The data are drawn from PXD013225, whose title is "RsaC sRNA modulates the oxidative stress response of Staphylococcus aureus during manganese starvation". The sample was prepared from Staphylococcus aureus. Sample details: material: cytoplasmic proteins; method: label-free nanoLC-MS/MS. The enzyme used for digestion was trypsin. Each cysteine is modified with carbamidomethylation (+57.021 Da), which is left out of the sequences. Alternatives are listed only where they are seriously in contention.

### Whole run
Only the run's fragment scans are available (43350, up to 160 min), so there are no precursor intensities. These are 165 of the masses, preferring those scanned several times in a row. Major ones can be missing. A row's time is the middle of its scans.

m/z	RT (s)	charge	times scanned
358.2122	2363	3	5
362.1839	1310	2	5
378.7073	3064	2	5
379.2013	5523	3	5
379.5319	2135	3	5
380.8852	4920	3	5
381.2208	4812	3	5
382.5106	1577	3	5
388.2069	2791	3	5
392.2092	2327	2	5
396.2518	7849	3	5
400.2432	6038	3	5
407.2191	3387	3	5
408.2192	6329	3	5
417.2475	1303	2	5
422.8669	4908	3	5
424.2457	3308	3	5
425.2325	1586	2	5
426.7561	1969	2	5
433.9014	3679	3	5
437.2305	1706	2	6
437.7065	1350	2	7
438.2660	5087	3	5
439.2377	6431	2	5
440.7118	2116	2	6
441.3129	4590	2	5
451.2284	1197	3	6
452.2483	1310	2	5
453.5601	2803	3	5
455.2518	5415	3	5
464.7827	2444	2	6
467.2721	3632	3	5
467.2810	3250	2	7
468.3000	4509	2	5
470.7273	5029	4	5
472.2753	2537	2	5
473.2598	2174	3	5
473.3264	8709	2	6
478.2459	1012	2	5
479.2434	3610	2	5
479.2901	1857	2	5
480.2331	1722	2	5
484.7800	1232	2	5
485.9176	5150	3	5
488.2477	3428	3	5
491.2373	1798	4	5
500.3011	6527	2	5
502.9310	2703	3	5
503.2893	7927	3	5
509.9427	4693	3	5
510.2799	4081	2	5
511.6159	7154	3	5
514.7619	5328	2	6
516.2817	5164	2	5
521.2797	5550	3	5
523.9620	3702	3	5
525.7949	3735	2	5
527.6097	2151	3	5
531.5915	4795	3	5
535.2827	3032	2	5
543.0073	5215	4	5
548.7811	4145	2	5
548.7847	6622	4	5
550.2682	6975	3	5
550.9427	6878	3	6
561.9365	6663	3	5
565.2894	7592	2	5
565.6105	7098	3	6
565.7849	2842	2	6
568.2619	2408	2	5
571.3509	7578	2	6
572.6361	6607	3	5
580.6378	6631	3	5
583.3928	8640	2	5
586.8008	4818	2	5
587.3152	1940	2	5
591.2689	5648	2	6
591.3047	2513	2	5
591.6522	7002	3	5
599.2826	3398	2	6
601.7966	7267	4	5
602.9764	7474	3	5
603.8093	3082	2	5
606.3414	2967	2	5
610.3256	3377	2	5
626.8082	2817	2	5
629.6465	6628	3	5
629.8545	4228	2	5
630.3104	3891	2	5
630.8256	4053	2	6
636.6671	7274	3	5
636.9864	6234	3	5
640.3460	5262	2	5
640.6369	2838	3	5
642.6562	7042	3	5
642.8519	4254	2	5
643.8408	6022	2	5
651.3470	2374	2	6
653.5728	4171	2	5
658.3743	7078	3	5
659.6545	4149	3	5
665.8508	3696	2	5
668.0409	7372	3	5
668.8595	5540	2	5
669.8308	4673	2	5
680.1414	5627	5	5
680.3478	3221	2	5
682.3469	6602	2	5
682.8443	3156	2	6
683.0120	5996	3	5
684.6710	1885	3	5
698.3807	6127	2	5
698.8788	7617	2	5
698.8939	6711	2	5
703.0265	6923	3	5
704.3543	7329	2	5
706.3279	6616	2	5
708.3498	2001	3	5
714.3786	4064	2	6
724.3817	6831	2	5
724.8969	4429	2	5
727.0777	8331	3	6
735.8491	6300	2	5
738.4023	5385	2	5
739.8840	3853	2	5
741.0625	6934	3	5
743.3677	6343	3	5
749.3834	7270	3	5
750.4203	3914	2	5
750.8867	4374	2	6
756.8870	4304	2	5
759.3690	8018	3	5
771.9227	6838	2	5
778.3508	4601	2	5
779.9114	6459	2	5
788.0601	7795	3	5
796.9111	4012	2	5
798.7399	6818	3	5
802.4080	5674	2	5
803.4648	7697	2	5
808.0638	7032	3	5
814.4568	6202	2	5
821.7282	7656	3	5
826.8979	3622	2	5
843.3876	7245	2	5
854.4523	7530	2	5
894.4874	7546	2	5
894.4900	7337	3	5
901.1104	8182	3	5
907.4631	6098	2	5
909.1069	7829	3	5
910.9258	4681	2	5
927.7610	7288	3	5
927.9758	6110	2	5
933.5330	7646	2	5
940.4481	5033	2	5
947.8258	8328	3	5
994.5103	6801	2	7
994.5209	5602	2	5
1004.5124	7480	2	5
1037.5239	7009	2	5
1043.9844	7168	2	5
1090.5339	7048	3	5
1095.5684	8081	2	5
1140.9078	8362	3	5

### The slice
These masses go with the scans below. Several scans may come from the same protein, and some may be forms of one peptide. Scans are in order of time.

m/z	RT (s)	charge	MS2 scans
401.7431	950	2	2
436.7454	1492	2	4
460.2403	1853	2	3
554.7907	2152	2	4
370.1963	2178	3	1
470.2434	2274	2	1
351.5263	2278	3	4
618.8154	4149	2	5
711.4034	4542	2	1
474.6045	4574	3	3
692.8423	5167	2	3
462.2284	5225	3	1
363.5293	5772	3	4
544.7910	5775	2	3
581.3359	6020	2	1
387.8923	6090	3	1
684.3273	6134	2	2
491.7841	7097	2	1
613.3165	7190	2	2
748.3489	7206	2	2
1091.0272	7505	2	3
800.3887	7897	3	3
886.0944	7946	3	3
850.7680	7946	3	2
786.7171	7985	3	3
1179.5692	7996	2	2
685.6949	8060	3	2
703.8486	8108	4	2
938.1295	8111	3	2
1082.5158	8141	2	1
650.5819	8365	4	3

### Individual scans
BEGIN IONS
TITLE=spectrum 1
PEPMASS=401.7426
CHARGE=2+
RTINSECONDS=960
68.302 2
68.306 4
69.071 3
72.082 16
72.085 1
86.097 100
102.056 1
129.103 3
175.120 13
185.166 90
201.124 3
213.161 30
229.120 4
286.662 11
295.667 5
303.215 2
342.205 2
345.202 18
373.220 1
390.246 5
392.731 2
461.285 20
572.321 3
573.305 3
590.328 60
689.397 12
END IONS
Peak assignments: imm V at 72.082; imm L/I at 86.097; imm E at 102.056; y1 at 175.120; a2 at 185.166; internal VE-CO at 201.124; b2 at 213.161; internal VE at 229.120; y5-H2O²⁺ at 286.662; y5²⁺ at 295.667; y2 at 303.215; b3 at 342.205; y6²⁺ at 345.202; y3-NH3 at 373.220; y3 at 390.246; y4 at 461.285; y5-H2O at 572.321; y5-NH3 at 573.305; y5 at 590.328; y6 at 689.397
Proposed sequence: IVEASKR
P(correct): 99%
Alternative assignments: nothing close

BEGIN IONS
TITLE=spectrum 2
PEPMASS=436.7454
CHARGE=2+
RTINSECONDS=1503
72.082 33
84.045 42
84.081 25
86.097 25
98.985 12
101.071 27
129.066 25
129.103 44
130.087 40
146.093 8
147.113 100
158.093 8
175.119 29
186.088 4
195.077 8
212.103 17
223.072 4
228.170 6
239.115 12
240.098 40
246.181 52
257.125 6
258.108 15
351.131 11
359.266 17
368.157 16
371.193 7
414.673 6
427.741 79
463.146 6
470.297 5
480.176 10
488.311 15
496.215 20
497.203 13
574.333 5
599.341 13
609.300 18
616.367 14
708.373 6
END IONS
Peak assignments: imm V at 72.082; imm E-H2O at 84.045; imm K-NH3 at 84.081; imm L/I at 86.097; a1 at 101.071; y1-H2O at 129.103; y1-NH3 at 130.087; y1 at 147.113; y2-H2O at 228.170; b2-H2O at 239.115; b2-NH3 at 240.098; y2 at 246.181; b2 at 257.125; internal QE at 258.108; y3 at 359.266; b3-NH3 at 368.157; internal QEI at 371.193; parent-H2O²⁺ at 427.741; y4-H2O at 470.297; y4 at 488.311; b4-H2O at 496.215; b4-NH3 at 497.203; y5-NH3 at 599.341; b5-H2O at 609.300; y5 at 616.367; b6-H2O at 708.373
Proposed sequence: QQQEIVK
P(correct): 99%
Alternative assignments: nothing close

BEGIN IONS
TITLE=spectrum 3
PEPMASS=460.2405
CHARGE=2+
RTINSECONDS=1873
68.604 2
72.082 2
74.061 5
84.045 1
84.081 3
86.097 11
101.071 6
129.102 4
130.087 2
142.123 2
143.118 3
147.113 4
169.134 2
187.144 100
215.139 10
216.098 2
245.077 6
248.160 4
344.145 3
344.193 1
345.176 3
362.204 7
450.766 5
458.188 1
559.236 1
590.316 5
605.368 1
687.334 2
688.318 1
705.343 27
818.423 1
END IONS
Peak assignments: imm V at 72.082; a1 at 74.061; imm E-H2O at 84.045; imm K-NH3 at 84.081; imm L/I at 86.097; y1-H2O at 129.102; y1-NH3 at 130.087; y1 at 147.113; a2 at 187.144; b2 at 215.139; internal NT at 216.098; internal DE at 245.077; y2 at 248.160; internal DEV at 344.145; y3-H2O at 344.193; y3-NH3 at 345.176; y3 at 362.204; internal DEVN at 458.188; y5 at 590.316; y6-H2O at 687.334; y6-NH3 at 688.318; y6 at 705.343; y7 at 818.423
Proposed sequence: TIDEVNTK
P(correct): 99%
Alternative assignments: nothing close

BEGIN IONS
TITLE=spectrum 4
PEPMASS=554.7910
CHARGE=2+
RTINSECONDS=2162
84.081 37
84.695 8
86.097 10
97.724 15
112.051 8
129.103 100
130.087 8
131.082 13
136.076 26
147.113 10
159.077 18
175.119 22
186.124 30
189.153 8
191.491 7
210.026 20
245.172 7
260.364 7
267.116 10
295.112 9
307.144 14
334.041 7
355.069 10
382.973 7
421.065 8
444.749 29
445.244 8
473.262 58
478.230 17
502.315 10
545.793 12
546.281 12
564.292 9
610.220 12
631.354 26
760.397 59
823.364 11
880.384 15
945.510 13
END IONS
Peak assignments: imm K-NH3 at 84.081; imm Y at 136.076; y1 at 175.119; y7²⁺ at 444.749; y8²⁺ at 473.262; b4 at 478.230; y4 at 502.315; parent-H2O²⁺ at 545.793; parent-NH3²⁺ at 546.281; y5 at 631.354; y6 at 760.397; y8 at 945.510
Proposed sequence: YGKEEAQKR
P(correct): 99%
Alternative assignments: nothing close

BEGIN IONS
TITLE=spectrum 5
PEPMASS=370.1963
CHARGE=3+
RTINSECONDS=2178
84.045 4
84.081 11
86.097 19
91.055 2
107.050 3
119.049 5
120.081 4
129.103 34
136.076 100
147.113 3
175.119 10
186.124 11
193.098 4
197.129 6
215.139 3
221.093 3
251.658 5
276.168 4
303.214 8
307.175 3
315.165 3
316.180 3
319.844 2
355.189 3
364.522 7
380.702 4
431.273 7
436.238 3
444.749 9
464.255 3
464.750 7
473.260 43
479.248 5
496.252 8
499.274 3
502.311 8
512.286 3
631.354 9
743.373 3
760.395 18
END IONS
Same neutral mass as scan 4, at another charge and at about the same time. Shared peaks include scan 4's y1, y4, y5, y6, y7²⁺ and y8²⁺.
Peak assignments: imm E-H2O at 84.045; imm K-NH3 at 84.081; imm Y at 136.076; y1 at 175.119; internal GK at 186.124; a2 at 193.098; b2 at 221.093; y4²⁺ at 251.658; y2 at 303.214; y5-H2O²⁺ at 307.175; internal GKE at 315.165; y5²⁺ at 316.180; parent-NH3³⁺ at 364.522; y6²⁺ at 380.702; y3 at 431.273; y7-NH3²⁺ at 436.238; y7²⁺ at 444.749; y8-H2O²⁺ at 464.255; y8-NH3²⁺ at 464.750; y8²⁺ at 473.260; y4 at 502.311; y5 at 631.354; y6-NH3 at 743.373; y6 at 760.395
Proposed sequence: YGKEEAQKR
P(correct): 99%
Alternative assignments: nothing close

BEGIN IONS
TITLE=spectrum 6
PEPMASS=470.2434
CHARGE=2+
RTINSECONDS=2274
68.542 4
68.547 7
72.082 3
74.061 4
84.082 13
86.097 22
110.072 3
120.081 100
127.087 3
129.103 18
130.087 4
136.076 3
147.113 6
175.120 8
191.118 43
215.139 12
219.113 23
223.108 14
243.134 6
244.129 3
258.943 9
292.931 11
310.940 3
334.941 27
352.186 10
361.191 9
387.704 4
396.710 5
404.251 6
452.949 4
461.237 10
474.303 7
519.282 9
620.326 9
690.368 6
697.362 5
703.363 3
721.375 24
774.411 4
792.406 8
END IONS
Peak assignments: imm T at 74.061; imm K-NH3 at 84.082; imm F at 120.081; y1-H2O at 129.103; y1-NH3 at 130.087; y1 at 147.113; a2 at 191.118; b2 at 219.113; internal DK at 244.129; y6-H2O²⁺ at 352.186; y6²⁺ at 361.191; y7-H2O²⁺ at 387.704; y7²⁺ at 396.710; y3 at 404.251; parent-H2O²⁺ at 461.237; y4 at 519.282; y5 at 620.326; y6-H2O at 703.363; y6 at 721.375; y7 at 792.406
Proposed sequence: FATTDKEK
P(correct): 99%
Alternative assignments: nothing close

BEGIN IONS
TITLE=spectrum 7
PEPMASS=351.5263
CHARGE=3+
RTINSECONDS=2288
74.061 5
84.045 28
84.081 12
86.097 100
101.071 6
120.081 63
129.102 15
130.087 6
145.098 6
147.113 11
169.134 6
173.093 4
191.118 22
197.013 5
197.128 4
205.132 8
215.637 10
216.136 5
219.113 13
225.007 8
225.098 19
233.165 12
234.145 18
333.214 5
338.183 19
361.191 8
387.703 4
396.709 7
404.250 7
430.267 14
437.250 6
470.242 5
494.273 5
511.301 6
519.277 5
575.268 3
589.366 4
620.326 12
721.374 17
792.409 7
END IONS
Compared with scan 6, the neutral mass is about 113.08 Da heavier. Shared peaks include scan 6's y1, y3, y4, y5, y6, y6²⁺, y7 and y7²⁺.
Peak assignments: y1²⁺ at 74.061; imm E-H2O at 84.045; imm K-NH3 at 84.081; imm L/I at 86.097; imm F at 120.081; y1-H2O at 129.102; y1-NH3 at 130.087; internal AT-CO at 145.098; y1 at 147.113; internal AT at 173.093; internal FA-CO at 191.118; internal FA at 219.113; a2 at 233.165; y6²⁺ at 361.191; y7-H2O²⁺ at 387.703; y7²⁺ at 396.709; y3 at 404.250; y8²⁺ at 470.242; y4 at 519.277; y5 at 620.326; y6 at 721.374; y7 at 792.409
Proposed sequence: IFATTDKEK
P(correct): 99%
Alternative assignments: nothing close
Probable co-eluting peptide: SHIVGQPVSK, charge 3, m/z 351.20; its peaks: b2 at 225.098; y2 at 234.145; y3 at 333.214; b3 at 338.183; y4 at 430.267; b4 at 437.250; b5 at 494.273

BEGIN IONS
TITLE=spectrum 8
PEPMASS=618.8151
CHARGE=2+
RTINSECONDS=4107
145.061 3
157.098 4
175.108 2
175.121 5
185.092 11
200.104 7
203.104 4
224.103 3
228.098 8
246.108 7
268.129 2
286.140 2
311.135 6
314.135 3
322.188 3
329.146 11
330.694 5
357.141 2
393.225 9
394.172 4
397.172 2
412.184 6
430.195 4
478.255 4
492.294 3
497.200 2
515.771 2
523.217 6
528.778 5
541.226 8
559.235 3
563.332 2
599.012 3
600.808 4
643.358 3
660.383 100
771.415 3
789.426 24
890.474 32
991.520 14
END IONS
Peak assignments: b2 at 145.061; internal TT-CO at 175.108; y1 at 175.121; internal TT-H2O at 185.092; internal TT at 203.104; b3-H2O at 228.098; b3 at 246.108; y2 at 322.188; b4-H2O at 329.146; y6²⁺ at 330.694; y3 at 393.225; b5-H2O at 430.195; y4 at 492.294; b6-H2O at 559.235; y5 at 563.332; y6-NH3 at 643.358; y6 at 660.383; y7-H2O at 771.415; y7 at 789.426; y8 at 890.474; y9 at 991.520
Proposed sequence: SGTTTEPAVAFR
P(correct): 99%
Alternative assignments: nothing close

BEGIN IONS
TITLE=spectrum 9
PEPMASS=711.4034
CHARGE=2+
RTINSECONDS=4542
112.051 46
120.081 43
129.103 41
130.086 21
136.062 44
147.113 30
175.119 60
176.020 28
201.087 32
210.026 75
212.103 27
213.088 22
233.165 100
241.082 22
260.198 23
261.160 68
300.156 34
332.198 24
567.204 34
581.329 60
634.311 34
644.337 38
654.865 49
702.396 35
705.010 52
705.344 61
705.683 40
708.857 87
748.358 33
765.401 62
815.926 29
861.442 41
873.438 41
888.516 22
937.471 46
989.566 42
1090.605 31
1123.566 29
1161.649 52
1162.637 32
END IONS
Against scan 7, the neutral mass is about 369.24 Da heavier. The peaks in common include scan 7's y1. Moved by the same mass, divided by the ion's charge: scan 7's y4 to 888.516 (y8 here), y5 to 989.566 (y9 here), y6 to 1090.605 (y10 here), y7 to 1161.649 (y11 here), y7²⁺ to 581.329 (y11²⁺ here).
Peak assignments: imm F at 120.081; y1-H2O at 129.103; y1-NH3 at 130.086; y1 at 147.113; a2 at 233.165; y2 at 260.198; b2 at 261.160; b3 at 332.198; y11²⁺ at 581.329; y12²⁺ at 654.865; parent-H2O²⁺ at 702.396; y8 at 888.516; y9 at 989.566; y10 at 1090.605; y11 at 1161.649
Proposed sequence: IFATTDKEKGALK
P(correct): 99%
Alternative assignments: nothing close

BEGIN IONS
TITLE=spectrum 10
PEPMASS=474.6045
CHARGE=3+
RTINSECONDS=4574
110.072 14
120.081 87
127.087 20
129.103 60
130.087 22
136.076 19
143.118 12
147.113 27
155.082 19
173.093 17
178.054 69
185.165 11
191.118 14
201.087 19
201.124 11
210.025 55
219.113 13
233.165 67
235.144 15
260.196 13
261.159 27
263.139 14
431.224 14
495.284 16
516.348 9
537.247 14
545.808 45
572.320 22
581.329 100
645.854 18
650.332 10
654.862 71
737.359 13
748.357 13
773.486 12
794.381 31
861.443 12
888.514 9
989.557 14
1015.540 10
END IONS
Same neutral mass as scan 9, in a different charge state. Recurring here: scan 9's b2, y1, y2, y8, y9, y11²⁺ and y12²⁺.
Peak assignments: imm F at 120.081; y1-H2O at 129.103; y1-NH3 at 130.087; y1 at 147.113; internal AT-H2O at 155.082; internal AT at 173.093; internal FA-CO at 191.118; internal FA at 219.113; a2 at 233.165; y2 at 260.196; b2 at 261.159; y9²⁺ at 495.284; y5 at 516.348; y10²⁺ at 545.808; y11-H2O²⁺ at 572.320; y11²⁺ at 581.329; y12-H2O²⁺ at 645.854; y12²⁺ at 654.862; y7 at 773.486; y8 at 888.514; y9 at 989.557
Proposed sequence: IFATTDKEKGALK
P(correct): 99%
Alternative assignments: nothing close

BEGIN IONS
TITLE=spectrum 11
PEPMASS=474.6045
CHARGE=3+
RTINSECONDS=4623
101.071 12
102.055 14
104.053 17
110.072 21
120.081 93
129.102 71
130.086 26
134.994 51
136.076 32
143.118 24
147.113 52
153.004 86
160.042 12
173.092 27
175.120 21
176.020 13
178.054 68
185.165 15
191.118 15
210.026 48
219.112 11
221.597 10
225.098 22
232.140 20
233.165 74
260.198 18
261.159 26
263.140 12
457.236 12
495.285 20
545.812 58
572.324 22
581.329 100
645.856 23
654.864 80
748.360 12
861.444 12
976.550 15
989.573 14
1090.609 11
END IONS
Same precursor as scan 10. The peaks in common include scan 10's b2, y1, y2, y9, y9²⁺, y10²⁺, y11²⁺ and y12²⁺.
Peak assignments: imm E at 102.055; imm F at 120.081; y1-H2O at 129.102; y1-NH3 at 130.086; y1 at 147.113; internal AT at 173.092; internal FA-CO at 191.118; internal FA at 219.112; a2 at 233.165; y2 at 260.198; b2 at 261.159; y9²⁺ at 495.285; y10²⁺ at 545.812; y11-H2O²⁺ at 572.324; y11²⁺ at 581.329; y12-H2O²⁺ at 645.856; y12²⁺ at 654.864; y9 at 989.573; y10 at 1090.609
Proposed sequence: IFATTDKEKGALK
P(correct): 99%
Alternative assignments: nothing close

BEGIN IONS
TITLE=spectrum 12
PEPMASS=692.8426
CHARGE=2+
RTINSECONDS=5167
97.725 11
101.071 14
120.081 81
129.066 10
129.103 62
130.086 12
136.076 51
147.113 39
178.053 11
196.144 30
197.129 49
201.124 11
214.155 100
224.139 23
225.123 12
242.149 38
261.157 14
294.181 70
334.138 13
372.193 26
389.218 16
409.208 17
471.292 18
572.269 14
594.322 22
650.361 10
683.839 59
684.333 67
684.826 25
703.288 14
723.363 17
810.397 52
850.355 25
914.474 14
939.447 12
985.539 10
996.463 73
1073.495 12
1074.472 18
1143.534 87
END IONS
Peak assignments: a1 at 101.071; imm F at 120.081; y1-H2O at 129.103; y1-NH3 at 130.086; y1 at 147.113; a2 at 214.155; b2-H2O at 224.139; b2-NH3 at 225.123; b2 at 242.149; y2 at 294.181; internal FGE at 334.138; b3-NH3 at 372.193; b3 at 389.218; y3 at 409.208; y10²⁺ at 572.269; y5 at 594.322; parent-H2O²⁺ at 683.839; parent-NH3²⁺ at 684.333; y6 at 723.363; y7 at 810.397; y8 at 939.447; y9 at 996.463; b10-H2O at 1073.495; b10-NH3 at 1074.472; y10 at 1143.534
Proposed sequence: QLFGESEGKDFK
P(correct): 99%
Alternative assignments: nothing close

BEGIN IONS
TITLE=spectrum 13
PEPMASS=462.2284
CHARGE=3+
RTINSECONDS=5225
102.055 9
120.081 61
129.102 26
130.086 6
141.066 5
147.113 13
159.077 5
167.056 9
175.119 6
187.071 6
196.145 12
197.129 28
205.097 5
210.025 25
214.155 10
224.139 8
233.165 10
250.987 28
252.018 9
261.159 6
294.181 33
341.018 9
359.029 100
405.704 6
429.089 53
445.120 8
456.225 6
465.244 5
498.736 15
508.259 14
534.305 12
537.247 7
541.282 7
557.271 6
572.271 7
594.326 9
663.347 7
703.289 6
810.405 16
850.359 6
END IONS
The same neutral mass as scan 12, in a different charge state. Shared peaks include that scan's y1, y2, y5, y7 and y10²⁺.
Peak assignments: imm E at 102.055; imm F at 120.081; y1-H2O at 129.102; y1-NH3 at 130.086; y1 at 147.113; a2 at 214.155; b2-H2O at 224.139; y2 at 294.181; y7²⁺ at 405.704; parent-H2O³⁺ at 456.225; y9²⁺ at 498.736; b10-H2O²⁺ at 537.247; b5-H2O at 557.271; y10²⁺ at 572.271; y5 at 594.326; y7 at 810.405
Proposed sequence: QLFGESEGKDFK
P(correct): 99%
Alternative assignments: nothing close

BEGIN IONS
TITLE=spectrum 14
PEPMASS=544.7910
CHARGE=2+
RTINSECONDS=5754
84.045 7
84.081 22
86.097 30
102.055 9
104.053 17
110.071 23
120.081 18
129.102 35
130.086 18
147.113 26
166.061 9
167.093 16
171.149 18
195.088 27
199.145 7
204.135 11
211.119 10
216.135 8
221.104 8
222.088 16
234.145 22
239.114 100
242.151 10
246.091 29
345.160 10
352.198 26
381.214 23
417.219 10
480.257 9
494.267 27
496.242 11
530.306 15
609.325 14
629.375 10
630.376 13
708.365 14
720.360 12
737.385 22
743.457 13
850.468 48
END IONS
Peak assignments: imm Q-NH3 at 84.045; imm K-NH3 at 84.081; imm L/I at 86.097; imm H at 110.071; imm F at 120.081; y1-H2O at 129.102; y1-NH3 at 130.086; y1 at 147.113; a2 at 211.119; y2-H2O at 216.135; b2-H2O at 221.104; y2 at 234.145; b2 at 239.114; internal IQ at 242.151; b3 at 352.198; y3 at 381.214; b4 at 480.257; y8²⁺ at 494.267; y4 at 496.242; y5 at 609.325; b6 at 708.365; y6-NH3 at 720.360; y6 at 737.385; y7 at 850.468
Proposed sequence: THIQLDFSK
P(correct): 99%
Alternative assignments: nothing close

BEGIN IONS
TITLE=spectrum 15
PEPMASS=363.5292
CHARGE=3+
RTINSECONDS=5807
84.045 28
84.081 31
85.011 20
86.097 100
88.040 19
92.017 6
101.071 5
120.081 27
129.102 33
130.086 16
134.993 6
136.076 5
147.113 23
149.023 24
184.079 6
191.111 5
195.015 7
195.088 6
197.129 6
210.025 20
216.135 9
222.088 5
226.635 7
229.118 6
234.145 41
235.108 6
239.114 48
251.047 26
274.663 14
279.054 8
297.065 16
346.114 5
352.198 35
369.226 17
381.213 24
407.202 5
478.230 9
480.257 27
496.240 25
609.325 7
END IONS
Same neutral mass as scan 14, in a different charge state. The peaks in common include that scan's b2, b3, b4, y1, y2, y3, y4 and y5.
Peak assignments: imm Q-NH3 at 84.045; imm K-NH3 at 84.081; imm L/I at 86.097; imm D at 88.040; imm Q at 101.071; imm F at 120.081; y1-H2O at 129.102; y1-NH3 at 130.086; y1 at 147.113; y3²⁺ at 191.111; y2-H2O at 216.135; internal LD at 229.118; y2 at 234.145; internal FS at 235.108; b2 at 239.114; b3 at 352.198; y3 at 381.213; y4-H2O at 478.230; b4 at 480.257; y4 at 496.240; y5 at 609.325
Proposed sequence: THIQLDFSK
P(correct): 99%
Alternative assignments: nothing close

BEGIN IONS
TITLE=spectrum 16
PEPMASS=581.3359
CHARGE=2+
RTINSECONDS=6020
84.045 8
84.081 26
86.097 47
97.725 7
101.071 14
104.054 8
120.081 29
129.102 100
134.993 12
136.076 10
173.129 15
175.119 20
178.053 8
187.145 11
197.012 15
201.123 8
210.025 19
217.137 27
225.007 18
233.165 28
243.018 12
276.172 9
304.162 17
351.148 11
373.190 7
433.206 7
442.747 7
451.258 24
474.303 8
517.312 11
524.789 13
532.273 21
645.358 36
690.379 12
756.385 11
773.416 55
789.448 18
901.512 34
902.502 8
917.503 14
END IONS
Peak assignments: imm E-H2O at 84.045; imm K-NH3 at 84.081; imm L/I at 86.097; imm Q at 101.071; imm F at 120.081; y1 at 175.119; a2 at 233.165; internal FK at 276.172; y2 at 304.162; y3 at 433.206; y7-NH3²⁺ at 442.747; y7²⁺ at 451.258; b4 at 517.312; y8²⁺ at 524.789; y4 at 532.273; y5 at 645.358; y6-NH3 at 756.385; y6 at 773.416; y7 at 901.512
Proposed sequence: LFKQLVEER
P(correct): 99%
Alternative assignments: nothing close

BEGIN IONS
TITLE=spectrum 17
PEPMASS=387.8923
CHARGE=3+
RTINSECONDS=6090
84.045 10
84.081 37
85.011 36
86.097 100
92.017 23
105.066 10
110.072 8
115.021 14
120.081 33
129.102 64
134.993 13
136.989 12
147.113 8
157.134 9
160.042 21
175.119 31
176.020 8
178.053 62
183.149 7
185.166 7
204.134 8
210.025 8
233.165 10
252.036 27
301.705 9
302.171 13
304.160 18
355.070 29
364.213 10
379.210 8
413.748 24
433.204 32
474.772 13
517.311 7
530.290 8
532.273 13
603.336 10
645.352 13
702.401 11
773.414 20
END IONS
The same neutral mass as scan 16, at another charge. Recurring here: scan 16's b4, y1, y2, y3, y4, y5 and y6.
Peak assignments: imm E-H2O at 84.045; imm K-NH3 at 84.081; imm L/I at 86.097; imm F at 120.081; y1 at 175.119; a2 at 233.165; y2 at 304.160; y3 at 433.204; b4 at 517.311; y4 at 532.273; y5 at 645.352; y6 at 773.414
Proposed sequence: LFKQLVEER
P(correct): 99%
Alternative assignments: nothing close

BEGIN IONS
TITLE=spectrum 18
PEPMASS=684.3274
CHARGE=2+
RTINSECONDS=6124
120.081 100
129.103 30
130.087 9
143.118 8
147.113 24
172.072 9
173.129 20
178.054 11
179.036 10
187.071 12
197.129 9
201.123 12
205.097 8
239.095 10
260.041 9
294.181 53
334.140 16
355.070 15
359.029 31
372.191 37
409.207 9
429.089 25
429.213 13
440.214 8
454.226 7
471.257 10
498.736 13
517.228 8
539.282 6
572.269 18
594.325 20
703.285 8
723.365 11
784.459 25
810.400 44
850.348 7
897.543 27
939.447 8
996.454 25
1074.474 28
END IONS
Compared with scan 13, the neutral mass is about 17.02 Da lighter. The peaks in common include scan 13's y1, y2, y5, y7, y9²⁺ and y10²⁺.
Peak assignments: imm F at 120.081; y1-H2O at 129.103; y1-NH3 at 130.087; y1 at 147.113; internal GE at 187.071; a2 at 197.129; internal FG at 205.097; y2 at 294.181; internal FGE at 334.140; b3 at 372.191; y3 at 409.207; b4 at 429.213; y9²⁺ at 498.736; y10²⁺ at 572.269; y5 at 594.325; y6 at 723.365; y7 at 810.400; y8 at 939.447; y9 at 996.454; b10 at 1074.474
Proposed sequence: [Gln->pyro-Glu]-QLFGESEGKDFK
P(correct): 99%
Alternative assignments: nothing close

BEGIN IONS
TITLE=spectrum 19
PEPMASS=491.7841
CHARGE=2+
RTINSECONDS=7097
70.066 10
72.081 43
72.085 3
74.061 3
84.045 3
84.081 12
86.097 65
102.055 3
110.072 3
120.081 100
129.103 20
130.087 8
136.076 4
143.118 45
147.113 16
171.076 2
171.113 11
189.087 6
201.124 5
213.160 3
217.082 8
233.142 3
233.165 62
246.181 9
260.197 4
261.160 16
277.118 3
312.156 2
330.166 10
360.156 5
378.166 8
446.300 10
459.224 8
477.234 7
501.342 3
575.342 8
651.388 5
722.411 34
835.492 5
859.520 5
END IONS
Peak assignments: imm V at 72.081; imm T at 74.061; imm E-H2O at 84.045; imm K-NH3 at 84.081; imm L/I at 86.097; imm E at 102.055; imm F at 120.081; y1-H2O at 129.103; y1-NH3 at 130.087; y1 at 147.113; internal TV at 201.124; a2 at 233.165; y2 at 246.181; b2 at 261.160; internal FE at 277.118; internal ETV-H2O at 312.156; internal ETV at 330.166; internal FET-H2O at 360.156; internal FET at 378.166; y4 at 446.300; internal FETV at 477.234; y5 at 575.342; y6 at 722.411; y7 at 835.492
Proposed sequence: FLFETVVK
P(correct): 99%
Alternative assignments: nothing close

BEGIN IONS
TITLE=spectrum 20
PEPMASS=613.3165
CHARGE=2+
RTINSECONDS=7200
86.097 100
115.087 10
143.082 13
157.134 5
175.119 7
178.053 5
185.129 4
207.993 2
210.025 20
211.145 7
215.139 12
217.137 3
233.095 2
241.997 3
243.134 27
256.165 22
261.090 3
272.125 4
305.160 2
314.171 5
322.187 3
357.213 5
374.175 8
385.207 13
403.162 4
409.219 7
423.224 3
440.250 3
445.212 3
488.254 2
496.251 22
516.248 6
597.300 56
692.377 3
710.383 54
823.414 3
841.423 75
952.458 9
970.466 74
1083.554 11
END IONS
Peak assignments: imm L/I at 86.097; a2 at 115.087; b2 at 143.082; internal AI-CO at 157.134; y1 at 175.119; internal AI at 185.129; internal LT at 215.139; internal EM-CO at 233.095; internal IE at 243.134; b3 at 256.165; internal EM at 261.090; y2-NH3 at 305.160; internal AIE at 314.171; y2 at 322.187; a4 at 357.213; internal IEM at 374.175; b4 at 385.207; y3 at 409.219; internal AIEM at 445.212; a5 at 488.254; y4 at 496.251; b5 at 516.248; y5 at 597.300; y6-H2O at 692.377; y6 at 710.383; y7-H2O at 823.414; y7 at 841.423; y8-H2O at 952.458; y8 at 970.466; y9 at 1083.554
Proposed sequence: AAIEMLTSSFR
P(correct): 99%
Alternative assignments: nothing close

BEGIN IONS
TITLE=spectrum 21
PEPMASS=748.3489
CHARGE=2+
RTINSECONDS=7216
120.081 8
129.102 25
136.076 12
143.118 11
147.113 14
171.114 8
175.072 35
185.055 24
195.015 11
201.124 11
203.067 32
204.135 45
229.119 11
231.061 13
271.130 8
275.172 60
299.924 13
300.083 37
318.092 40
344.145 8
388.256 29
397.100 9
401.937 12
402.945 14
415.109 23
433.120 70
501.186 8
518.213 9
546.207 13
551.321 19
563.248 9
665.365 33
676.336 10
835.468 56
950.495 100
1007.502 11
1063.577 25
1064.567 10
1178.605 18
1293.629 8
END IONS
Peak assignments: y1-H2O at 129.102; imm Y at 136.076; internal GL-CO at 143.118; y1 at 147.113; internal GL at 171.114; a2 at 175.072; b2-H2O at 185.055; internal DL-CO at 201.124; b2 at 203.067; y2 at 204.135; internal DL at 229.119; internal DD at 231.061; y3 at 275.172; b3-H2O at 300.083; b3 at 318.092; internal DDL at 344.145; y4 at 388.256; b4-H2O at 415.109; b4 at 433.120; a5 at 518.213; b5 at 546.207; y5 at 551.321; y6 at 665.365; y8 at 835.468; y9 at 950.495; y10 at 1063.577; y11 at 1178.605; y12 at 1293.629
Proposed sequence: DSDDLDGLNYLAGK
P(correct): 99%
Alternative assignments: nothing close

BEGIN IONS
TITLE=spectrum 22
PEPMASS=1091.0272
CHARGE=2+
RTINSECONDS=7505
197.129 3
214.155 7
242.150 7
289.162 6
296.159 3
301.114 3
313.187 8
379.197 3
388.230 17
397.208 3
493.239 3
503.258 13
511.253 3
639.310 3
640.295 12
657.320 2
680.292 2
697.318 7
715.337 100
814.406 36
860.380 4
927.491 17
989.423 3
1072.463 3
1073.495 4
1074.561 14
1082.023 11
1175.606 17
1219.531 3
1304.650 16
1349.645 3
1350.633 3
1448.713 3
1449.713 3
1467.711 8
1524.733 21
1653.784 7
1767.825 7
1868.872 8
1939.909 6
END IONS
Peak assignments: internal VP at 197.129; a2 at 214.155; b2 at 242.150; y3 at 289.162; b3-NH3 at 296.159; internal NEG at 301.114; b3 at 313.187; y4 at 388.230; b4-NH3 at 397.208; y5 at 503.258; b5-NH3 at 511.253; b6-H2O at 639.310; b6-NH3 at 640.295; b6 at 657.320; b7-NH3 at 697.318; y7 at 715.337; y8 at 814.406; b8-NH3 at 860.380; y9 at 927.491; b9-NH3 at 989.423; y10 at 1074.561; parent-H2O²⁺ at 1082.023; y11 at 1175.606; y12 at 1304.650; b12-H2O at 1349.645; b12-NH3 at 1350.633; b13-H2O at 1448.713; b13-H2O+i at 1449.713; y13 at 1467.711; y14 at 1524.733; y15 at 1653.784; y16 at 1767.825; y17 at 1868.872; y18 at 1939.909
Proposed sequence: QLATNEGYETFIVPDDVGGR
P(correct): 99%
Alternative assignments: nothing close

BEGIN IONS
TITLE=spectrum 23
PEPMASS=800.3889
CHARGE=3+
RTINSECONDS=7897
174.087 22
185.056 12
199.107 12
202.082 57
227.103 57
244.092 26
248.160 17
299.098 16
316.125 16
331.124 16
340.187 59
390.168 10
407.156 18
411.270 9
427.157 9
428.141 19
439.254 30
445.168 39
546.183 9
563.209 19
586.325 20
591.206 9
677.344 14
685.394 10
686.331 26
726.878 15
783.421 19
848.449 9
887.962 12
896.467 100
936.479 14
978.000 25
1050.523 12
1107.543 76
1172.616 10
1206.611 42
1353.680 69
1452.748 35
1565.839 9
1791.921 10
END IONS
Peak assignments: a2 at 174.087; b2-NH3 at 185.056; internal PE-CO at 199.107; b2 at 202.082; internal PE at 227.103; internal NE at 244.092; y2 at 248.160; b3-NH3 at 299.098; b3 at 316.125; internal SNE at 331.124; internal PEI at 340.187; internal EYP at 390.168; internal NEY at 407.156; b4-H2O at 427.157; b4-NH3 at 428.141; internal PEIV at 439.254; b4 at 445.168; internal PEIVF at 586.325; b5-NH3 at 591.206; y12²⁺ at 677.344; internal PEIVFV at 685.394; y6 at 686.331; y13²⁺ at 726.878; y14²⁺ at 783.421; y16-NH3²⁺ at 887.962; y16²⁺ at 896.467; y8 at 936.479; y17²⁺ at 978.000; y9 at 1050.523; y10 at 1107.543; y11 at 1206.611; y12 at 1353.680; y13 at 1452.748; y14 at 1565.839; y16 at 1791.921
Proposed sequence: NSNEYPEIVFVGNHLSSTYTK
P(correct): 99%
Alternative assignments: nothing close

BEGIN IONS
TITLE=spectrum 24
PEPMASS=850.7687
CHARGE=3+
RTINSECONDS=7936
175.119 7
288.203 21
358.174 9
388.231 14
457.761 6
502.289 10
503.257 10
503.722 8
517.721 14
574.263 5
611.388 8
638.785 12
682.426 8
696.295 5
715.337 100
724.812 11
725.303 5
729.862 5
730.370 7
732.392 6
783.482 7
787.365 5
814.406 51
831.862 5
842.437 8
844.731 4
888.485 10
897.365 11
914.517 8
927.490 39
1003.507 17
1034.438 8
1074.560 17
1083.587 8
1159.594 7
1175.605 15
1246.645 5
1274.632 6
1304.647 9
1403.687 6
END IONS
Against scan 22, the neutral mass is about 369.24 Da heavier. Shared peaks include scan 22's y4, y5, y7, y8, y9, y10, y11 and y12. Moved by the same mass: scan 22's b2 to 611.388 (b6 here), b3 to 682.426 (b7 here).
Peak assignments: y1 at 175.119; y7²⁺ at 358.174; y4 at 388.231; y5 at 503.257; b6 at 611.388; b7 at 682.426; y7 at 715.337; b14-H2O²⁺ at 729.862; b14-H2O²⁺+i at 730.370; y8 at 814.406; y9 at 927.490; y10 at 1074.560; b11 at 1083.587; y11 at 1175.605; b12 at 1246.645; y12 at 1304.647
Proposed sequence: GALKQLATNEGYETFIVPDDVGGR
P(correct): 99%
Alternative assignments: nothing close

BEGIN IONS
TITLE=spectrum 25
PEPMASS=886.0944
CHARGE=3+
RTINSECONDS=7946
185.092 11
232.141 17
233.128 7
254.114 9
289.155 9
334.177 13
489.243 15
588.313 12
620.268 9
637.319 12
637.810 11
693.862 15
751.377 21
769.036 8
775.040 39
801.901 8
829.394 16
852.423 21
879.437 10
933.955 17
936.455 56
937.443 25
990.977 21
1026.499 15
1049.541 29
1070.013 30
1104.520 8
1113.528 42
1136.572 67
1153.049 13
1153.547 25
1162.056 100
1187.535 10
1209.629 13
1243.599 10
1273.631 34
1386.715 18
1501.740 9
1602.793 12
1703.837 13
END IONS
Peak assignments: internal PS at 185.092; y2 at 232.141; b3 at 334.177; y4 at 489.243; y5 at 588.313; internal PSSANY at 620.268; y11²⁺ at 637.319; y12²⁺ at 693.862; y6 at 751.377; y21³⁺ at 775.040; y14²⁺ at 801.901; y22³⁺ at 829.394; y15²⁺ at 852.423; y7 at 879.437; y16²⁺ at 933.955; y8 at 936.455; y17²⁺ at 990.977; y18²⁺ at 1026.499; y9 at 1049.541; y19²⁺ at 1070.013; y20-H2O²⁺ at 1104.520; y20²⁺ at 1113.528; y10 at 1136.572; y21-H2O²⁺ at 1153.049; y21-NH3²⁺ at 1153.547; y21²⁺ at 1162.056; y11 at 1273.631; y12 at 1386.715; y13 at 1501.740; y14 at 1602.793; y15 at 1703.837
Proposed sequence: GIYPSSANYTTDLHSLGQYVQEGR
P(correct): 99%
Alternative assignments: nothing close

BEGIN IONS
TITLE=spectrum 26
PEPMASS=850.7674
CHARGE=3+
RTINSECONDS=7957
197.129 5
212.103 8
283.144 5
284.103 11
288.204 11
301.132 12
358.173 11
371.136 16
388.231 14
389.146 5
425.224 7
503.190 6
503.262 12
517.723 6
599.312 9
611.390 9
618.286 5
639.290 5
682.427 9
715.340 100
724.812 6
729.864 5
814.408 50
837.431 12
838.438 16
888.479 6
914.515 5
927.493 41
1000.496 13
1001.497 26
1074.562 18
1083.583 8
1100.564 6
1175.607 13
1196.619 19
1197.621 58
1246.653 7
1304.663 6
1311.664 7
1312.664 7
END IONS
The same precursor as scan 24 and at about the same time. Recurring here: that scan's y5, y7, y7²⁺, y8, y9, y10, y11 and y12.
Peak assignments: internal VP at 197.129; y6-NH3²⁺ at 301.132; y7²⁺ at 358.173; y4 at 388.231; y5 at 503.262; b6 at 611.390; y6 at 618.286; b7 at 682.427; y7 at 715.340; b14-H2O²⁺ at 729.864; y8 at 814.408; y9 at 927.493; y10 at 1074.562; b11 at 1083.583; y11 at 1175.607; b12 at 1246.653; y12 at 1304.663
Proposed sequence: GALKQLATNEGYETFIVPDDVGGR
P(correct): 99%
Alternative assignments: nothing close

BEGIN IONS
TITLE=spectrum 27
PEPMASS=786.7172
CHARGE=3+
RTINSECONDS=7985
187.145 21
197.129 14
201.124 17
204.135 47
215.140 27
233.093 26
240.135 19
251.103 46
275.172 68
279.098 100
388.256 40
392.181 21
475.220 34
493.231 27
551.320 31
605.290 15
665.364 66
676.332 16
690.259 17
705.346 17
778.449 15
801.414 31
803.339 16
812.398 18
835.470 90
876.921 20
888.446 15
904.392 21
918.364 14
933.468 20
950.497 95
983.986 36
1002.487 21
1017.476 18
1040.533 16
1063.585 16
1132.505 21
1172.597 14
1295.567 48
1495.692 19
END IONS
Relative to scan 21, this peptide measures about 862.45 Da heavier. The peaks in common include scan 21's y2, y3, y4, y5, y6, y8, y9 and y10. Moved by the same mass: that scan's b4 to 1295.567 (b11 here).
Peak assignments: internal IT-CO at 187.145; internal IT-H2O at 197.129; y2 at 204.135; internal IT at 215.140; a2 at 251.103; y3 at 275.172; b2 at 279.098; y4 at 388.256; b3 at 392.181; b4-H2O at 475.220; b4 at 493.231; y5 at 551.320; y6 at 665.364; y7 at 778.449; y15²⁺ at 812.398; y8 at 835.470; y16²⁺ at 876.921; y17²⁺ at 933.468; y9 at 950.497; y18²⁺ at 983.986; y19²⁺ at 1040.533; y10 at 1063.585; b11 at 1295.567; y14 at 1495.692
Proposed sequence: YDITIEKDSDDLDGLNYLAGK
P(correct): 99%
Alternative assignments: nothing close

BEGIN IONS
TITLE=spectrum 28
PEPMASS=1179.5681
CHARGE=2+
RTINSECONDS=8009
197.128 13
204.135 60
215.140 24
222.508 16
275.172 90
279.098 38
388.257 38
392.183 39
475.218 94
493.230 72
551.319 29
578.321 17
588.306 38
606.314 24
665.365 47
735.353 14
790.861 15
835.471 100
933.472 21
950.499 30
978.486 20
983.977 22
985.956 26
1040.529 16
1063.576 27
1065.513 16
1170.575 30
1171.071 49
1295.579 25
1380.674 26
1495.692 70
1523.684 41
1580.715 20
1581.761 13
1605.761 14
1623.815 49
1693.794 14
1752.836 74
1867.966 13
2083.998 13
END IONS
Same neutral mass as scan 27, in a different charge state and at about the same time. Recurring here: scan 27's y6, y8, y9, y10, y14, y17²⁺, y18²⁺ and y19²⁺.
Peak assignments: internal IT-H2O at 197.128; y2 at 204.135; internal IT at 215.140; y3 at 275.172; b2 at 279.098; y4 at 388.257; b3 at 392.183; b4-H2O at 475.218; b4 at 493.230; y5 at 551.319; a5 at 578.321; b5-H2O at 588.306; b5 at 606.314; y6 at 665.365; b6 at 735.353; b14²⁺ at 790.861; y8 at 835.471; y17²⁺ at 933.472; y9 at 950.499; b8 at 978.486; y18²⁺ at 983.977; b17²⁺ at 985.956; y19²⁺ at 1040.529; y10 at 1063.576; b9 at 1065.513; parent-H2O²⁺ at 1170.575; parent-NH3²⁺ at 1171.071; b11 at 1295.579; y13 at 1380.674; y14 at 1495.692; b13 at 1523.684; b14 at 1580.715; y15-H2O at 1605.761; y15 at 1623.815; b15 at 1693.794; y16 at 1752.836; b18 at 2083.998
Proposed sequence: YDITIEKDSDDLDGLNYLAGK
P(correct): 99%
Alternative assignments: nothing close

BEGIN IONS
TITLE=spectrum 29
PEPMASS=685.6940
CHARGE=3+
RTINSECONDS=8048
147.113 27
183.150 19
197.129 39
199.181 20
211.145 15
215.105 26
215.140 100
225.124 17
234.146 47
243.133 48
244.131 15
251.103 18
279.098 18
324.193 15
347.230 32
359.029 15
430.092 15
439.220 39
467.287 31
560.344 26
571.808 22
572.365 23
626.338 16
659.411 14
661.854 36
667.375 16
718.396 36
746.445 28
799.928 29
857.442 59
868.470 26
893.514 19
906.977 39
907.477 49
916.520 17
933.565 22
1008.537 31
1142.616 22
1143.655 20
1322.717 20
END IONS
Peak assignments: y1 at 147.113; internal VD at 215.105; a2 at 215.140; b2-H2O at 225.124; y2 at 234.146; b2 at 243.133; internal DK at 244.131; internal DY-CO at 251.103; internal DY at 279.098; b3-H2O at 324.193; y3 at 347.230; b4-H2O at 439.220; y5 at 560.344; y11²⁺ at 626.338; y6 at 659.411; y12²⁺ at 661.854; y13²⁺ at 718.396; y7 at 746.445; y14²⁺ at 799.928; y15²⁺ at 857.442; y8 at 893.514; y16²⁺ at 906.977; y16²⁺+i at 907.477; y9 at 1008.537
Proposed sequence: ELVDYLADKDFSVNVISK
P(correct): 99%
Alternative assignments: nothing close

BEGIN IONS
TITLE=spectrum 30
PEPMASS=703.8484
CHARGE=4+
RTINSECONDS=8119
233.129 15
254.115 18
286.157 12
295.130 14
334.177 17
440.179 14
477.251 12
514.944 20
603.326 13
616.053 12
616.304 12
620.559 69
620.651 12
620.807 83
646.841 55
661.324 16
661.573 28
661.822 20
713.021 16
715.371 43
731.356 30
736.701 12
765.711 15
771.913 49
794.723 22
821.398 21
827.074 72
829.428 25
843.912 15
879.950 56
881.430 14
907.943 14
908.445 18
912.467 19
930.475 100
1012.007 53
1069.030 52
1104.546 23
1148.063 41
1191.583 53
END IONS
Relative to scan 25, this peptide measures about 156.10 Da heavier. The peaks in common include that scan's b3. Shifted by that mass, divided by the ion's charge: that scan's y11²⁺ to 715.371 (y12²⁺ here), y12²⁺ to 771.913 (y13²⁺ here), y14²⁺ to 879.950 (y15²⁺ here), y15²⁺ to 930.475 (y16²⁺ here), y16²⁺ to 1012.007 (y17²⁺ here).
Peak assignments: b3 at 334.177; y12³⁺ at 477.251; y13³⁺ at 514.944; y10²⁺ at 603.326; y22⁴⁺ at 620.559; y16³⁺ at 620.651; y22⁴⁺+i at 620.807; y11²⁺ at 646.841; y23⁴⁺ at 661.324; y23⁴⁺+i at 661.573; y23⁴⁺+2i at 661.822; y18³⁺ at 713.021; y12²⁺ at 715.371; y19³⁺ at 736.701; y20³⁺ at 765.711; y13²⁺ at 771.913; y21³⁺ at 794.723; y22³⁺ at 827.074; y14²⁺ at 829.428; y15²⁺ at 879.950; y23³⁺ at 881.430; y16²⁺ at 930.475; y17²⁺ at 1012.007; y18²⁺ at 1069.030; y19²⁺ at 1104.546; y20²⁺ at 1148.063; y21²⁺ at 1191.583
Proposed sequence: GIYPSSANYTTDLHSLGQYVQEGRR
P(correct): 99%
Alternative assignments: nothing close

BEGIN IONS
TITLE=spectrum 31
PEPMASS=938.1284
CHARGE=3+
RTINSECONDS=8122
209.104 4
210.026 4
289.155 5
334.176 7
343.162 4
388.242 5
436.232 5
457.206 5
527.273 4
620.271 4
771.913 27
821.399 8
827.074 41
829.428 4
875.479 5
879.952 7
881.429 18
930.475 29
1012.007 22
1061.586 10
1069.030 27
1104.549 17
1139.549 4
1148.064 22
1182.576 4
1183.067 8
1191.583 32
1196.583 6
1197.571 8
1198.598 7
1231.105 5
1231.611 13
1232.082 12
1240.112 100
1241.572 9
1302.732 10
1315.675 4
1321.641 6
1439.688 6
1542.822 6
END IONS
Same neutral mass as scan 30, at another charge and at about the same time. Shared peaks include that scan's y16²⁺, y17²⁺, y18²⁺, y19²⁺, y20²⁺, y21²⁺, y22³⁺ and y23³⁺.
Peak assignments: b3 at 334.176; internal PSSA at 343.162; y3 at 388.242; internal PSSAN at 457.206; internal PSSANY at 620.271; y13²⁺ at 771.913; y22³⁺ at 827.074; y14²⁺ at 829.428; y15²⁺ at 879.952; y23³⁺ at 881.429; y16²⁺ at 930.475; y17²⁺ at 1012.007; y18²⁺ at 1069.030; y19²⁺ at 1104.549; b21-H2O²⁺ at 1139.549; y20²⁺ at 1148.064; y21-H2O²⁺ at 1182.576; y21-NH3²⁺ at 1183.067; y21²⁺ at 1191.583; y22-H2O²⁺ at 1231.105; y22-H2O²⁺+i at 1231.611; y22²⁺ at 1240.112; y23²⁺ at 1321.641; y13 at 1542.822
Proposed sequence: GIYPSSANYTTDLHSLGQYVQEGRR
P(correct): 99%
Alternative assignments: nothing close

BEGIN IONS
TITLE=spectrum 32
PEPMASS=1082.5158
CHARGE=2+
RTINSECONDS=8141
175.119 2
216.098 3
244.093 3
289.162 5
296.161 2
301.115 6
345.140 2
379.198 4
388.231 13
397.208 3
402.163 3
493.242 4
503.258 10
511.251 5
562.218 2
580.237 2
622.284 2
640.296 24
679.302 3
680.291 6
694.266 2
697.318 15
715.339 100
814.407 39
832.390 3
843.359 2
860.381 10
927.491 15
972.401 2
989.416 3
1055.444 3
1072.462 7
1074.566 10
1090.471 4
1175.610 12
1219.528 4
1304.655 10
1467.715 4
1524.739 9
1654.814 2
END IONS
Against scan 22, the neutral mass is about 17.02 Da lighter. The peaks in common include scan 22's y7, y8, y9, y10, y11, y12, y13 and y14. Moved by the same mass: scan 22's b3 to 296.161, b6 to 640.296.
Peak assignments: y1 at 175.119; internal TN at 216.098; internal NE at 244.093; y3 at 289.162; b3 at 296.161; internal NEG at 301.115; internal TNE at 345.140; b4-H2O at 379.198; y4 at 388.231; b4 at 397.208; internal TNEG at 402.163; b5-H2O at 493.242; y5 at 503.258; b5 at 511.251; b6-H2O at 622.284; b6 at 640.296; b7-H2O at 679.302; b7-NH3 at 680.291; b7 at 697.318; y7 at 715.339; y8 at 814.407; a8 at 832.390; b8-NH3 at 843.359; b8 at 860.381; y9 at 927.491; b9-NH3 at 972.401; b9 at 989.416; b10-H2O at 1072.462; y10 at 1074.566; b10 at 1090.471; y11 at 1175.610; b11-H2O at 1219.528; y12 at 1304.655; y13 at 1467.715; y14 at 1524.739
Proposed sequence: [Gln->pyro-Glu]-QLATNEGYETFIVPDDVGGR
P(correct): 99%
Alternative assignments: nothing close

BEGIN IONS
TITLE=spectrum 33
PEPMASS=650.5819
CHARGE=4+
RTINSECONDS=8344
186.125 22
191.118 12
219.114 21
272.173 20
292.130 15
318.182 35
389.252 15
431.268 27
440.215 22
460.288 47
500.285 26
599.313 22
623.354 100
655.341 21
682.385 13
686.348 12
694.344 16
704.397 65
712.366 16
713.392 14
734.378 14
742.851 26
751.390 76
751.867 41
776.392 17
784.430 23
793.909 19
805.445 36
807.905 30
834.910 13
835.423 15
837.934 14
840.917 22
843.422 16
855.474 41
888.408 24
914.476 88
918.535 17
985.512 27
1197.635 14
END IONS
Peak assignments: y3-H2O²⁺ at 186.125; internal YQ at 292.130; y3 at 389.252; y4 at 460.288; b5 at 599.313; y5 at 623.354; b6 at 686.348; b12²⁺ at 694.344; y6-NH3 at 734.378; b13-NH3²⁺ at 742.851; b14²⁺ at 807.905; b15-NH3²⁺ at 834.910; b15²⁺ at 843.422; b8 at 888.408; y7 at 914.476; y8 at 985.512
Proposed sequence: AREELSSDKLEENIAYQYATIR
P(correct): 90%
Alternative assignments: nothing close

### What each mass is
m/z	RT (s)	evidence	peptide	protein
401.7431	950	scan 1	IVEASKR	pgi
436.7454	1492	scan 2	QQQEIVK	pgi
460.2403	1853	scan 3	TIDEVNTK	pgi
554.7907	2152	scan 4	YGKEEAQKR	pgi
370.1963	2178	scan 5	YGKEEAQKR	pgi
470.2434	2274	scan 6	FATTDKEK	pgi
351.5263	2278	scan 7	IFATTDKEK	pgi
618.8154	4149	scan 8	SGTTTEPAVAFR	pgi
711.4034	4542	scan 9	IFATTDKEKGALK	pgi
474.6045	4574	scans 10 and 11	IFATTDKEKGALK	pgi
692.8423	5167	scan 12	QLFGESEGKDFK	pgi
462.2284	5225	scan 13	QLFGESEGKDFK	pgi
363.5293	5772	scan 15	THIQLDFSK	pgi
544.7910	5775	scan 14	THIQLDFSK	pgi
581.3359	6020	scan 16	LFKQLVEER	pgi
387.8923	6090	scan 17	LFKQLVEER	pgi
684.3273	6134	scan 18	[Gln->pyro-Glu]-QLFGESEGKDFK	pgi
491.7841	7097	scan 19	FLFETVVK	pgi
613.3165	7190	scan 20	AAIEMLTSSFR	pgi
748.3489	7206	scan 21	DSDDLDGLNYLAGK	pgi
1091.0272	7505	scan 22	QLATNEGYETFIVPDDVGGR	pgi
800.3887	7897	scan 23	NSNEYPEIVFVGNHLSSTYTK	pgi
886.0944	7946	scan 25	GIYPSSANYTTDLHSLGQYVQEGR	pgi
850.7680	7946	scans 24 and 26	GALKQLATNEGYETFIVPDDVGGR	pgi
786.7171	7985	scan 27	YDITIEKDSDDLDGLNYLAGK	pgi
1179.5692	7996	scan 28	YDITIEKDSDDLDGLNYLAGK	pgi
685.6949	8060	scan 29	ELVDYLADKDFSVNVISK	pgi
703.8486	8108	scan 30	GIYPSSANYTTDLHSLGQYVQEGRR	pgi
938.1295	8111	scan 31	GIYPSSANYTTDLHSLGQYVQEGRR	pgi
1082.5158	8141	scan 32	[Gln->pyro-Glu]-QLATNEGYETFIVPDDVGGR	pgi
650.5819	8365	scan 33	AREELSSDKLEENIAYQYATIR	a variant or close relative of pgi

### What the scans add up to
- Scans 1, 2, 3, 4, 5, 6, 7, 8, 9, 10, 11, 12, 13, 14, 15, 16, 17, 18, 19, 20, 21, 22, 23, 24, 25, 26, 27, 28, 29, 30, 31, 32 and 33: 22 peptides of Glucose-6-phosphate isomerase (pgi, P64194) or of its close relatives.